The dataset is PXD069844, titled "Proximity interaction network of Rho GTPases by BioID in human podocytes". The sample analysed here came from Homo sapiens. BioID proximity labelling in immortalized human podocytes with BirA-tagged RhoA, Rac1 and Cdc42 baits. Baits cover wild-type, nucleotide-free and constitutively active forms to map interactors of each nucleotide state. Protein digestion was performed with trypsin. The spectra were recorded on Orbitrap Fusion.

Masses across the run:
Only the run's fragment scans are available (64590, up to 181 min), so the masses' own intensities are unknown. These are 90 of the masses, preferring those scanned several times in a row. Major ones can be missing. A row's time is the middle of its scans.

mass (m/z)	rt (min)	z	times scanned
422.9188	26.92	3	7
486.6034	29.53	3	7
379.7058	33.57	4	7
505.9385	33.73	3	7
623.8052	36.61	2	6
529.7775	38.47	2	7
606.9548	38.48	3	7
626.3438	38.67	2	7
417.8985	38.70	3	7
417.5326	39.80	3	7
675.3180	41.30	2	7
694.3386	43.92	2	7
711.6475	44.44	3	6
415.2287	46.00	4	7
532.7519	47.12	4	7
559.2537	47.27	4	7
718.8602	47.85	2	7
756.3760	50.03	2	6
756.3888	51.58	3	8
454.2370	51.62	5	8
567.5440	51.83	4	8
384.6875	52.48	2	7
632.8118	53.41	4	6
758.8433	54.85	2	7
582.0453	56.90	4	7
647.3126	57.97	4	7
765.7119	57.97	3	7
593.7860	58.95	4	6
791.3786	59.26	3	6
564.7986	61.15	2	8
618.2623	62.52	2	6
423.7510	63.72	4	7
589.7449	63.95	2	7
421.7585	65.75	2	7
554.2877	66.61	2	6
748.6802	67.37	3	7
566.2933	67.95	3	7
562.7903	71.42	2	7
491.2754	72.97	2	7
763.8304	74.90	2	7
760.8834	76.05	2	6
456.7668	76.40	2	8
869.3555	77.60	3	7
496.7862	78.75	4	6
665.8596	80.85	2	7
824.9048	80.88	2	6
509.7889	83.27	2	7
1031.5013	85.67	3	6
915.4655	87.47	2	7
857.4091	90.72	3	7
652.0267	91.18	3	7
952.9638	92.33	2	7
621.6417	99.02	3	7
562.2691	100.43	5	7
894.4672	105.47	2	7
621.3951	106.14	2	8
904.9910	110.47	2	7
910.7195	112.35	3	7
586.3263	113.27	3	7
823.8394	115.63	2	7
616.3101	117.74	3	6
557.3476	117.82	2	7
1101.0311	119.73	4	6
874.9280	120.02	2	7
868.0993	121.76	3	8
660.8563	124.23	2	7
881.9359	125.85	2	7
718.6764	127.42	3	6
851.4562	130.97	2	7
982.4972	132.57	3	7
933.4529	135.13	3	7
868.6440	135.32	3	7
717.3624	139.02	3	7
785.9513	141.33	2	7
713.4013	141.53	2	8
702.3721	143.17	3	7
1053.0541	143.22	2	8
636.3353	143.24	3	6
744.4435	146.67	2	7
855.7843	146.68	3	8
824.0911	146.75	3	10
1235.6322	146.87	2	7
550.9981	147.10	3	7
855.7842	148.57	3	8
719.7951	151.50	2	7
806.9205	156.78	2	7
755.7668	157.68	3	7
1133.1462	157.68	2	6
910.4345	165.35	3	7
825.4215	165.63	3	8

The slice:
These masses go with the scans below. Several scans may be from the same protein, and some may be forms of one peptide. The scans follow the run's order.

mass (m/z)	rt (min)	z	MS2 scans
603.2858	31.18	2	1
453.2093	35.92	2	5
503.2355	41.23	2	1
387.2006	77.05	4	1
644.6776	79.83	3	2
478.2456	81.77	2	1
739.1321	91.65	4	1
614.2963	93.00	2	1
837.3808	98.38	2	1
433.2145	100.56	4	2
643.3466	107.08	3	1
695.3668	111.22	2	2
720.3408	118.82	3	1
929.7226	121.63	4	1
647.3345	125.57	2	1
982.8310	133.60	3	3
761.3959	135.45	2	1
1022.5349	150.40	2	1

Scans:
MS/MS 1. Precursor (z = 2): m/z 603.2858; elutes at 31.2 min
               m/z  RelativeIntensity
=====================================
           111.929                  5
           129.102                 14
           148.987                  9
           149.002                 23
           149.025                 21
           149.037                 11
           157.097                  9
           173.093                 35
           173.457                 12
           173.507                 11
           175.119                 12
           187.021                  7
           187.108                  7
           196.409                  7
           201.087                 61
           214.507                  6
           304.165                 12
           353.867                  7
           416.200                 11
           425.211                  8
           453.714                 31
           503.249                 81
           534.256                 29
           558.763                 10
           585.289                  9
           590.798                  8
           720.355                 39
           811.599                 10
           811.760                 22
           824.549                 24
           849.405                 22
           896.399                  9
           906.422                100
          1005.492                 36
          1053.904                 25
Fragment assignments: 175.119 y1, 304.165 y2, 534.256 y4, 720.355 y5, 849.405 y6, 906.422 y7, 453.714 y7^2, 1005.492 y8, 503.249 y8^2, 201.087 b2, 416.200 y6-H2O^2, 558.763 y9-H2O^2, 173.093 a2, 129.102 internal VG-CO, 157.097 internal VG
Leading candidate: AEVGEK[+58.0055]TEER, probability 0.75; else something else, probability 0.25

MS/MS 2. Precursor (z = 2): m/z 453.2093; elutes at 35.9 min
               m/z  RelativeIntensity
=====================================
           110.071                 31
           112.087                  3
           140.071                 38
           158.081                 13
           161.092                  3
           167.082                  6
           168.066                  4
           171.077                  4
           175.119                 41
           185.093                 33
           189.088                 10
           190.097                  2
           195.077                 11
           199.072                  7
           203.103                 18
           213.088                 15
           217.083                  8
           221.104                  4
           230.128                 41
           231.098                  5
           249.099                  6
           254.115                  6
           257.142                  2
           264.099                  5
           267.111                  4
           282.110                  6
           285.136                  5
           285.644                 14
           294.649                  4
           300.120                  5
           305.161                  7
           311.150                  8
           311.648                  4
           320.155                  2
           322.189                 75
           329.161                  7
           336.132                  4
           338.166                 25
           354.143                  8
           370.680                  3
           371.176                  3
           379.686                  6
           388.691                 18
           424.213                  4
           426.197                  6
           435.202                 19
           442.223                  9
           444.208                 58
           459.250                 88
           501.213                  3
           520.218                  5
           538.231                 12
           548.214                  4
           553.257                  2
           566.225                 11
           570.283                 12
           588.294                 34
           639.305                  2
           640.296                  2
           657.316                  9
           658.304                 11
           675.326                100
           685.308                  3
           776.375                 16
Fragment assignments: 175.119 y1, 322.189 y2, 459.250 y3, 588.294 y4, 294.649 y4^2, 675.326 y5, 338.166 y5^2, 776.375 y6, 388.691 y6^2, 231.098 b2, 305.161 y2-NH3, 442.223 y3-NH3, 570.283 y4-H2O, 285.644 y4-H2O^2, 657.316 y5-H2O, 658.304 y5-NH3, 329.161 y5-H2O^2, 379.686 y6-H2O^2, 213.088 b2-H2O, 300.120 b3-H2O, 566.225 b5-H2O, 203.103 a2, 444.208 prec-H2O^2, 161.092 internal TS-CO, 171.077 internal TS-H2O, 189.088 internal TS, 199.072 internal SE-H2O, 217.083 internal SE, 249.099 internal EH-H2O, 257.142 internal HF-CO, 267.111 internal EH, 285.136 internal HF, 336.132 internal SEH-H2O, 354.143 internal SEH, 501.213 internal SEHF, 110.071 imm H, 112.087 imm R-NH3
Leading candidate: ETSEHFR, probability 0.99

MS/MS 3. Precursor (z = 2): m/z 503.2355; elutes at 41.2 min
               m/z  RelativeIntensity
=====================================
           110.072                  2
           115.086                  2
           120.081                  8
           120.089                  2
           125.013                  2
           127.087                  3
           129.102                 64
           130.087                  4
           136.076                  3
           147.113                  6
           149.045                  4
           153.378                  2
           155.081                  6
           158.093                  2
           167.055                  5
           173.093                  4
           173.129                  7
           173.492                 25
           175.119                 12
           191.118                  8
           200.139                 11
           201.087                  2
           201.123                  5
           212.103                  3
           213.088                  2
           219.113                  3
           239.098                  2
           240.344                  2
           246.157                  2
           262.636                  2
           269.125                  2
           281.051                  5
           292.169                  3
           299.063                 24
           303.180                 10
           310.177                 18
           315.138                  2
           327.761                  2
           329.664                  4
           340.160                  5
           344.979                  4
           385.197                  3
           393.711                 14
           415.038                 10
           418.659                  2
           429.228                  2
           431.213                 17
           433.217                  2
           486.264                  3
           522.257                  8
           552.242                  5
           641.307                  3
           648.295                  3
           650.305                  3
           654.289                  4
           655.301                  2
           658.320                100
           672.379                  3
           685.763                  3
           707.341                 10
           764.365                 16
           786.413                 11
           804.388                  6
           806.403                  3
Fragment assignments: no assignments
Leading candidate: unknown

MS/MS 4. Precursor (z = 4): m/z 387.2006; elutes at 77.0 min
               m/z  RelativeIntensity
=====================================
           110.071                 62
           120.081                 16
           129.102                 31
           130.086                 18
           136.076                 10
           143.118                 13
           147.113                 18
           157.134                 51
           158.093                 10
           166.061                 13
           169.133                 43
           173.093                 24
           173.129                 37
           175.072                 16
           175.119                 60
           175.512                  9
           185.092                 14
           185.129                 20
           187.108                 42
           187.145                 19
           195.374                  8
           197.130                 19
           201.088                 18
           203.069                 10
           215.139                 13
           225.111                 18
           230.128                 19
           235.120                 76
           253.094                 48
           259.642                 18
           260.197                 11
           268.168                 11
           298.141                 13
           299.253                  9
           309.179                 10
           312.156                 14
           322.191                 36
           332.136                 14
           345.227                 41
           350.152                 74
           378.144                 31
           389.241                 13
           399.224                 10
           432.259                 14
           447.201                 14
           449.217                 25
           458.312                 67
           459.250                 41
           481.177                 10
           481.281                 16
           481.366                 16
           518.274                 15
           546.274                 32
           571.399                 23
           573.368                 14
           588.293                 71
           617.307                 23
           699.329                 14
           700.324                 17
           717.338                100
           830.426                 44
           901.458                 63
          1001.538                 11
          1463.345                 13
Fragment assignments: 175.119 y1, 322.191 y2, 459.250 y3, 230.128 y3^2, 588.293 y4, 717.338 y5, 830.426 y6, 901.458 y7, 197.130 b2, 449.217 b4, 225.111 b4^2, 546.274 b5, 158.093 y1-NH3, 699.329 y5-H2O, 169.133 a2, 518.274 a5, 268.168 internal PVA, 312.156 internal DPV, 447.201 internal PHDP, 617.307 internal PHDPVA, 110.071 imm H, 120.081 imm F
Leading candidate: VPHDPVALEEHFR, probability 0.99

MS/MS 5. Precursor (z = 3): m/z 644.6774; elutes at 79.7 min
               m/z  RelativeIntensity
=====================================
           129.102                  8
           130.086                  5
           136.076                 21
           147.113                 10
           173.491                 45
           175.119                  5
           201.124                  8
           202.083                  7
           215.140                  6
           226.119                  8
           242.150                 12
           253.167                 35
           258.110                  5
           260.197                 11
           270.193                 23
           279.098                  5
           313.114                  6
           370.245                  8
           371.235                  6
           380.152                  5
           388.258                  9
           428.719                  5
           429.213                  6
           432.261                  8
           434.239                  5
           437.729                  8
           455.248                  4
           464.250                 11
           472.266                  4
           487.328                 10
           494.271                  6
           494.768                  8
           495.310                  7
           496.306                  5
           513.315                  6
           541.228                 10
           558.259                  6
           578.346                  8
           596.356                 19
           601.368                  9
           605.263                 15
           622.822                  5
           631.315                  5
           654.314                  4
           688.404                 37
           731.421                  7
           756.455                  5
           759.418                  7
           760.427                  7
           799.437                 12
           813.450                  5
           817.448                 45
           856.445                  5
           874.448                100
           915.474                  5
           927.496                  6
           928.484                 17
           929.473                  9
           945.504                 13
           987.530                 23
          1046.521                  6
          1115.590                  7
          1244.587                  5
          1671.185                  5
Fragment assignments: 147.113 y1, 260.197 y2, 388.258 y3, 487.328 y4, 601.368 y5, 688.404 y6, 817.448 y7, 945.504 y8, 270.193 b2, 495.310 b4, 596.356 b5, 759.418 b6, 874.448 b7, 437.729 b7^2, 987.530 b8, 494.271 b8^2, 1115.590 b9, 622.822 b10^2, 129.102 y1-H2O, 130.086 y1-NH3, 370.245 y3-H2O, 371.235 y3-NH3, 799.437 y7-H2O, 927.496 y8-H2O, 928.484 y8-NH3, 464.250 y8-H2O^2, 253.167 b2-NH3, 175.119 b3-H2O^2, 578.346 b5-H2O, 856.445 b7-H2O, 428.719 b7-H2O^2, 429.213 b7-NH3^2, 731.421 a6, 202.083 internal SN, 226.119 internal PQ, 242.150 internal LQ, 258.110 internal QE, 279.098 internal YD, 605.263 internal PQTYD, 136.076 imm Y
Leading candidate: LRPQTYDLQESNVQLK, probability 0.99

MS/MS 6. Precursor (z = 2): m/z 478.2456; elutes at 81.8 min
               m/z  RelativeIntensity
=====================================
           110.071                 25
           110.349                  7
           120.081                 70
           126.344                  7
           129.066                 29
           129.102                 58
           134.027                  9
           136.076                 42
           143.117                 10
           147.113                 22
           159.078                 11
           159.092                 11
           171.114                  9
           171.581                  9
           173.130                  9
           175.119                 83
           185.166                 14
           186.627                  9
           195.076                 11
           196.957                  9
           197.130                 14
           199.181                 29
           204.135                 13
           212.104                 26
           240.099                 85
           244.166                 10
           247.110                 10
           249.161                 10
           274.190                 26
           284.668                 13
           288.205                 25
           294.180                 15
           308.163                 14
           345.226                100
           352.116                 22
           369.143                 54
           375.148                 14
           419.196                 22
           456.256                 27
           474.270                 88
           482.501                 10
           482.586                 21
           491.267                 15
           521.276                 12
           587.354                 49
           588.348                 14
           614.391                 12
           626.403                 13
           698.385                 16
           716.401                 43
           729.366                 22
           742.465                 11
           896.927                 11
Fragment assignments: 175.119 y1, 274.190 y2, 345.226 y3, 474.270 y4, 587.354 y5, 294.180 y5^2, 716.401 y6, 240.099 b2, 369.143 b3, 456.256 y4-H2O, 698.385 y6-H2O, 352.116 b3-NH3, 212.104 a2, 143.117 internal AV-CO, 171.114 internal AV
Leading candidate: [-17.0265]-QQELEAVR, probability 0.99

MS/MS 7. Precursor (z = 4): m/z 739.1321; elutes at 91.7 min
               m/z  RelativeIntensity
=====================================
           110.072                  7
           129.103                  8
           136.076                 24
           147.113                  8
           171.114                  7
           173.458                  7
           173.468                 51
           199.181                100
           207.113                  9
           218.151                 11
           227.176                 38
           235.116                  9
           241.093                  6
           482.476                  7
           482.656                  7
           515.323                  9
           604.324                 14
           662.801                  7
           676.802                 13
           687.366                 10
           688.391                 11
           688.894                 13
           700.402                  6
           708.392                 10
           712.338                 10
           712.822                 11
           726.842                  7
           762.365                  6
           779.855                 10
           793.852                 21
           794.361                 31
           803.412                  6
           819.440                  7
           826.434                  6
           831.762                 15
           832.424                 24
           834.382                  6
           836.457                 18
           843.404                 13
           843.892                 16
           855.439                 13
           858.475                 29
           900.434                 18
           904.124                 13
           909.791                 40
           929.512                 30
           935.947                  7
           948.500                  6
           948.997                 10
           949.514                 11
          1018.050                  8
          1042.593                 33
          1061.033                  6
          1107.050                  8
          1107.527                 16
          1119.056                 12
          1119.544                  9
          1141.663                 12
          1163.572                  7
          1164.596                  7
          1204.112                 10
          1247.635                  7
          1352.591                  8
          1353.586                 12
Fragment assignments: 147.113 y1, 218.151 y2, 515.323 y5, 700.402 y7, 858.475 y9, 929.512 y10, 1042.593 y11, 1141.663 y12, 688.391 y14^2, 948.997 y18^2, 1061.033 y20^2, 831.762 y24^3, 855.439 y25^3, 909.791 y26^3, 227.176 b2, 129.103 y1-H2O, 1119.056 b21-NH3^2, 199.181 a2, 171.114 internal GL, 110.072 imm H, 136.076 imm Y, 688.894 y14^2 M+1
Leading candidate: IIYASGLDSHYQTEPHVLAGTANPTVAK, probability 0.99

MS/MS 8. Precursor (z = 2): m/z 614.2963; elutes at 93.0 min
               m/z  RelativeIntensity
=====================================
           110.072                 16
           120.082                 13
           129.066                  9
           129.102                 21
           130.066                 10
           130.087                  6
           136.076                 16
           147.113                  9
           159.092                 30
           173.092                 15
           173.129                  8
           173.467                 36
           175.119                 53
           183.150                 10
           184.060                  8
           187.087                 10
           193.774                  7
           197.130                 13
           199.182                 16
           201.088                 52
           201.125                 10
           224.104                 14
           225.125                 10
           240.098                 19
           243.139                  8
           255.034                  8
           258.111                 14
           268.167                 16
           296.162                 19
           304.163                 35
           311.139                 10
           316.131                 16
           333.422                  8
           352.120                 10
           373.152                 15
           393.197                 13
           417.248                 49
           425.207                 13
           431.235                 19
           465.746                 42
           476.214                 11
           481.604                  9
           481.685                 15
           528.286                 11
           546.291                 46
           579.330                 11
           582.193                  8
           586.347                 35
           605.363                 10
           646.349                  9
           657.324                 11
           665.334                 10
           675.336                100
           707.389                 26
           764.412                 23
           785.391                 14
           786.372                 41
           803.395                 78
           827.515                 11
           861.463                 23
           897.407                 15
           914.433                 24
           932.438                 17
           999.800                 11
Fragment assignments: 175.119 y1, 304.163 y2, 417.248 y3, 546.291 y4, 675.336 y5, 803.395 y6, 932.438 y7, 225.125 b2, 296.162 b3, 425.207 b4, 528.286 y4-H2O, 657.324 y5-H2O, 785.391 y6-H2O, 786.372 y6-NH3, 393.197 y6-H2O^2, 914.433 y7-H2O, 197.130 a2, 268.167 a3, 173.092 internal AE-CO, 201.088 internal AE, 240.098 internal EQ-H2O, 258.111 internal EQ
Leading candidate: [-17.0265]-QLAEQEELER, probability 0.99

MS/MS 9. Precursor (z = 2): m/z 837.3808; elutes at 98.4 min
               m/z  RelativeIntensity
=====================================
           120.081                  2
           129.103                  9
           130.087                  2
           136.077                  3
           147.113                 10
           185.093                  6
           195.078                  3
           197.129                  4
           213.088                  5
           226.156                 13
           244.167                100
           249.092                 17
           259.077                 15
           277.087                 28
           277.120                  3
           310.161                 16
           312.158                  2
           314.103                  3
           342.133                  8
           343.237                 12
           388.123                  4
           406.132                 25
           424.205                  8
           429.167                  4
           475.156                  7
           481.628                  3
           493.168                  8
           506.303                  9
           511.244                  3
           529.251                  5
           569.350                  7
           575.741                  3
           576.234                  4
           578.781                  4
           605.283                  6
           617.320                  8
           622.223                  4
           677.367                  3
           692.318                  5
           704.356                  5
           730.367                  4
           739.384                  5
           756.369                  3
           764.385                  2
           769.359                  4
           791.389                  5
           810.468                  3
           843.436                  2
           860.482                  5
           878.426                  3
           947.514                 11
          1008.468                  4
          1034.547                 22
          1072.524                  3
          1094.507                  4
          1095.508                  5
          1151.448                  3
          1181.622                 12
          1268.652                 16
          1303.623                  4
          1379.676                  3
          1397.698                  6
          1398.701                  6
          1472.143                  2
Fragment assignments: 147.113 y1, 244.167 y2, 343.237 y3, 506.303 y4, 860.482 y5, 947.514 y6, 1034.547 y7, 1181.622 y8, 1268.652 y9, 1397.698 y10, 277.087 b2, 406.132 b3, 493.168 b4, 129.103 y1-H2O, 130.087 y1-NH3, 226.156 y2-H2O, 1379.676 y10-H2O, 213.088 b2-CH4SO, 259.077 b2-H2O, 342.133 b3-CH4SO, 388.123 b3-H2O, 429.167 b4-CH4SO, 475.156 b4-H2O, 622.223 b5-H2O, 1151.448 b8-NH3, 575.741 b8-H2O^2, 576.234 b8-NH3^2, 249.092 a2, 197.129 internal VP, 511.244 internal SSK[+226.0776]-H2O, 529.251 internal SSK[+226.0776], 605.283 internal SK[+226.0776]Y, 617.320 internal K[+226.0776]YV, 692.318 internal SSK[+226.0776]Y, 704.356 internal SK[+226.0776]YV, 120.081 imm F, 136.077 imm Y, 1398.701 y10 M+1
Leading candidate: M[+15.9949]EESFSSK[+226.0776]YVPK, probability 0.90

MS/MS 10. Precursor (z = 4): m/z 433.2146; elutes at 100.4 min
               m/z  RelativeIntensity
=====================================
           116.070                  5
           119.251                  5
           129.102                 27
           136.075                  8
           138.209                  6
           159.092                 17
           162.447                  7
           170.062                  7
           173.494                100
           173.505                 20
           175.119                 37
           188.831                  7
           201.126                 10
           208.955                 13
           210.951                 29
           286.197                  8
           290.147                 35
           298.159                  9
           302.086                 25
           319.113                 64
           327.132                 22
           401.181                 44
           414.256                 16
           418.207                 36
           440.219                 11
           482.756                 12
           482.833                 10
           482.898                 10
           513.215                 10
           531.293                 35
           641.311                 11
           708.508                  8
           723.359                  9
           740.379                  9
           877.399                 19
Fragment assignments: no assignments
Leading candidate: not identified

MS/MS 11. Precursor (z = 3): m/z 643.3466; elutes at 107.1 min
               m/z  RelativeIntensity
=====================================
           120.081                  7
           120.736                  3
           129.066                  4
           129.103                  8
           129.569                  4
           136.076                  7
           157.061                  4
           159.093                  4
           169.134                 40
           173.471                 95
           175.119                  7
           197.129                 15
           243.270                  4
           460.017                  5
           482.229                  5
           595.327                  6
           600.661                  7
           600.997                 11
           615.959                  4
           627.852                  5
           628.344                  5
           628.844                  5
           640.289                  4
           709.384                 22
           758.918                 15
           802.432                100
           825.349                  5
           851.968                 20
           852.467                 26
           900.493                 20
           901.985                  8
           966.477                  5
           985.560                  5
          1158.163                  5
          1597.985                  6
Fragment assignments: 175.119 y1, 627.852 y10^2, 709.384 y11^2, 758.918 y12^2, 802.432 y13^2, 851.968 y14^2, 900.493 y15^2, 600.661 y15^3, 129.066 b2, 169.134 internal PV-CO, 197.129 internal PV, 136.076 imm Y, 600.997 y15^3 M+1, 852.467 y14^2 M+1
Leading candidate: GAPVSVYQIVVEEERPR, probability 0.90

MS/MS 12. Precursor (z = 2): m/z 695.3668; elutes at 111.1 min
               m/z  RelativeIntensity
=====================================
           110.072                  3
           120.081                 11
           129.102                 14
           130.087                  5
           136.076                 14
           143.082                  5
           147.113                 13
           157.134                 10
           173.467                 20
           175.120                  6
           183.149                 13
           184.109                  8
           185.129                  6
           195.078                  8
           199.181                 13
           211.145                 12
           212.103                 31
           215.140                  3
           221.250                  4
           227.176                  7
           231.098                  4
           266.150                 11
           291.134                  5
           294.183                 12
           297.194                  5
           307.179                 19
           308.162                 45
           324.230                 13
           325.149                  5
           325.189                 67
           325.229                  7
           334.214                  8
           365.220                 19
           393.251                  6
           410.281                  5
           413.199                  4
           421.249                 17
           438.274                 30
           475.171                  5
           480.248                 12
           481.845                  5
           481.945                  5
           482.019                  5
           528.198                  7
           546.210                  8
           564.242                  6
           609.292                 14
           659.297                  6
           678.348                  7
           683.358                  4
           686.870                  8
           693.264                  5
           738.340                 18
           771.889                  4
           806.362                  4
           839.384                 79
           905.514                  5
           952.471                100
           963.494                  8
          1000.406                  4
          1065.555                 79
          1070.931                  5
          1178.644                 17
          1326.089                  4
Fragment assignments: 147.113 y1, 294.183 y2, 365.220 y3, 480.248 y4, 609.292 y5, 738.340 y6, 839.384 y7, 952.471 y8, 1065.555 y9, 1178.644 y10, 212.103 b2, 325.189 b3, 438.274 b4, 129.102 y1-H2O, 130.087 y1-NH3, 195.078 b2-NH3, 307.179 b3-H2O, 308.162 b3-NH3, 421.249 b4-NH3, 184.109 a2, 297.194 a3, 410.281 a4, 183.149 internal PL-CO, 199.181 internal LL-CO, 211.145 internal PL, 215.140 internal IT, 227.176 internal LL, 231.098 internal TE, 324.230 internal PLL, 475.171 internal TEED, 120.081 imm F
Leading candidate: NPLLITEEDAFK, probability 0.99

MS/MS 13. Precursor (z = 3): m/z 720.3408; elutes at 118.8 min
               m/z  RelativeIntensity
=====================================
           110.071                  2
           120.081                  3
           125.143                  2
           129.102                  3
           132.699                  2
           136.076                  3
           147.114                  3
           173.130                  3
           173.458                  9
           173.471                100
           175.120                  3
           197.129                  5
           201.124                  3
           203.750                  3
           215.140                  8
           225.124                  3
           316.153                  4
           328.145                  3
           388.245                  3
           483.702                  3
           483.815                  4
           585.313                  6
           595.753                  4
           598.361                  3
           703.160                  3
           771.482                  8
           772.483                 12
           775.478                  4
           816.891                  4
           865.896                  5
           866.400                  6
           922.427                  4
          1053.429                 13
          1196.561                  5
Fragment assignments: 175.120 y1, 1053.429 y9, 595.753 y10^2, 865.896 y16^2, 922.427 y17^2, 201.124 b2, 316.153 b3, 585.313 b6, 173.130 a2, 110.071 imm H, 120.081 imm F, 866.400 y16^2 M+1
Leading candidate: ISDLGVAEALHPFAADDTC[+58.0055]R, probability 0.90

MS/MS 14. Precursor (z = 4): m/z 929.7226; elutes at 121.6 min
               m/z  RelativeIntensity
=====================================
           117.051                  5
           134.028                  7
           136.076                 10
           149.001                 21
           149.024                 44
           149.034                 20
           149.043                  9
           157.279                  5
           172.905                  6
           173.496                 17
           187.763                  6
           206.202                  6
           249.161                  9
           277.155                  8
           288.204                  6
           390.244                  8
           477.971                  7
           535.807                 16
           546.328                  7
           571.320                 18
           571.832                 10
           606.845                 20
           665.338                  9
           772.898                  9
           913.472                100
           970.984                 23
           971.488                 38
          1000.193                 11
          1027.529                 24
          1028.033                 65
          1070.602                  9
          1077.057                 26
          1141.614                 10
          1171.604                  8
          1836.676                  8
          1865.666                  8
Fragment assignments: 288.204 y2, 913.472 y15^2, 970.984 y16^2, 1027.529 y17^2, 1077.057 y18^2, 277.155 b2, 390.244 b3, 1070.602 b9, 535.807 b9^2, 571.320 b10^2, 606.845 b11^2, 249.161 a2, 136.076 imm Y, 971.488 y16^2 M+1, 1028.033 y17^2 M+1
Leading candidate: LYLVRPEQAAAC[+58.0055]STVLDPNVLVTC[+58.0055]NRPEQEIR at M+2, probability 0.90

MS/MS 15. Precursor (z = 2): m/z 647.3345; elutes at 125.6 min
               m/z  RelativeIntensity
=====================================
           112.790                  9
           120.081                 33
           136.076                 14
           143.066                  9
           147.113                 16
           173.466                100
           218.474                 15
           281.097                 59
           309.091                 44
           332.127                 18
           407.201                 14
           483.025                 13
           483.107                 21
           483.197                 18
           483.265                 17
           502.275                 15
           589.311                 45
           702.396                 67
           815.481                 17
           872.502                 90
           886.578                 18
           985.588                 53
Fragment assignments: 502.275 y4, 589.311 y5, 702.396 y6, 815.481 y7, 872.502 y8, 985.588 y9, 309.091 b2, 281.097 a2, 120.081 imm F
Leading candidate: FC[+58.0055]LGLLSNVNR, probability 0.99

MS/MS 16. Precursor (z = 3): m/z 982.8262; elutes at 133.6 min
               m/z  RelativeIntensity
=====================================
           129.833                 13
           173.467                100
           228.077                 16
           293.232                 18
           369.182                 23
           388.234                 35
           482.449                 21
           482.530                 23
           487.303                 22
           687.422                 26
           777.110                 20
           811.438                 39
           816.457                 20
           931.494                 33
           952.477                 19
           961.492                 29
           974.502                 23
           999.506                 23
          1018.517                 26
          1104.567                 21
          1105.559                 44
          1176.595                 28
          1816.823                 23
Fragment assignments: 388.234 y3, 487.303 y4, 687.422 y6, 816.457 y7, 931.494 y8, 1018.517 y9, 1105.559 y10, 1176.595 y11, 974.502 y18^2, 999.506 b10, 369.182 internal DGPV
Leading candidate: IDGPVISESTPIAETIM[+15.9949]ASSN[+0.9840]ESLVVNR, probability 0.90

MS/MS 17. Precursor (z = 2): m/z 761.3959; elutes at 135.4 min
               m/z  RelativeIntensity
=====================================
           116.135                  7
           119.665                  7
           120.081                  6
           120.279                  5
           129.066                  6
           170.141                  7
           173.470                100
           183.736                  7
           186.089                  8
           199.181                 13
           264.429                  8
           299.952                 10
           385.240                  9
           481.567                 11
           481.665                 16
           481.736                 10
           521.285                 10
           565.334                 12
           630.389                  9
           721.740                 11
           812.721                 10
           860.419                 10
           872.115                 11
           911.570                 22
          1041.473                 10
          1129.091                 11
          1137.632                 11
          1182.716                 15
Fragment assignments: 565.334 y5, 1137.632 y9, 129.066 b2, 186.089 b3, 120.081 imm F
Leading candidate: AGGAQSWLWFATVK, probability 0.90

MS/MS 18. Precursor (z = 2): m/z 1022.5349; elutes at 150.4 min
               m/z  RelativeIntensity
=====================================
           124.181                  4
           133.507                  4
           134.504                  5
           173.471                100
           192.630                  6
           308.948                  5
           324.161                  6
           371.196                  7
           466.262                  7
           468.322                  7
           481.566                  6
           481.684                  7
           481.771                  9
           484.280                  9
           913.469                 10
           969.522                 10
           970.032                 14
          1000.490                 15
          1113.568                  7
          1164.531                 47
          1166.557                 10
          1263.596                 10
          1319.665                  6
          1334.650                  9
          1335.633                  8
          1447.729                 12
Fragment assignments: 1164.531 y10, 1263.596 y11, 1334.650 y12, 1447.729 y13, 371.196 b4, 484.280 b5, 466.262 b5-H2O
Leading candidate: EIAGLLLAVPSC[+58.0055]DISLTDR, probability 0.90

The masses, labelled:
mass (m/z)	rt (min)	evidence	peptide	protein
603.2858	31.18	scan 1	AEVGEK[+58.0055]TEER (uncertain)	TMPO, if the peptide is right
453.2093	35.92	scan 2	ETSEHFR	TMPO
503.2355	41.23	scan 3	no label	-
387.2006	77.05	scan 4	VPHDPVALEEHFR	SWAP70
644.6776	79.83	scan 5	LRPQTYDLQESNVQLK	SEPTIN8
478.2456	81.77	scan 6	[-17.0265]-QQELEAVR	SWAP70
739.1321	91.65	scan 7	IIYASGLDSHYQTEPHVLAGTANPTVAK	TENM3
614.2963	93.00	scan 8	[-17.0265]-QLAEQEELER	SWAP70
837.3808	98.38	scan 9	M[+15.9949]EESFSSK[+226.0776]YVPK	TMPO
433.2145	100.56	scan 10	no label	-
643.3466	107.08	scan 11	GAPVSVYQIVVEEERPR	PTPRM
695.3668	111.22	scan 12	NPLLITEEDAFK	SWAP70
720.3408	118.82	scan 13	ISDLGVAEALHPFAADDTC[+58.0055]R	STK11
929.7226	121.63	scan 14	LYLVRPEQAAAC[+58.0055]STVLDPNVLVTC[+58.0055]NRPEQEIR at M+2	EFNB1
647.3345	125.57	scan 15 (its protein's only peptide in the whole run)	FC[+58.0055]LGLLSNVNR	SMAD3 (or a close relative) (rests on one peptide)
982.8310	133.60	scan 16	IDGPVISESTPIAETIM[+15.9949]ASSN[+0.9840]ESLVVNR	TMPO
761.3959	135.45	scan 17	AGGAQSWLWFATVK	TENM3
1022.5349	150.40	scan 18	EIAGLLLAVPSC[+58.0055]DISLTDR	KANK2

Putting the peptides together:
- Scans 2, 9 and 16: 3 peptides of Lamina-associated polypeptide 2, isoforms beta/gamma (TMPO, P42167). These scans cover residues 263-297 and 382-393 of its 454 residues. Scan 1 may belong here too.
- Scans 4, 6, 8 and 12: 4 peptides of Switch-associated protein 70 (SWAP70, Q9UH65). These scans cover residues 45-57, 106-117, 330-339 and 352-359 of its 585 residues.
- Scans 7 and 17: 2 peptides of Teneurin-3 (TENM3, Q9P273). These scans cover residues 1706-1733 and 2480-2493 of its 2699 residues.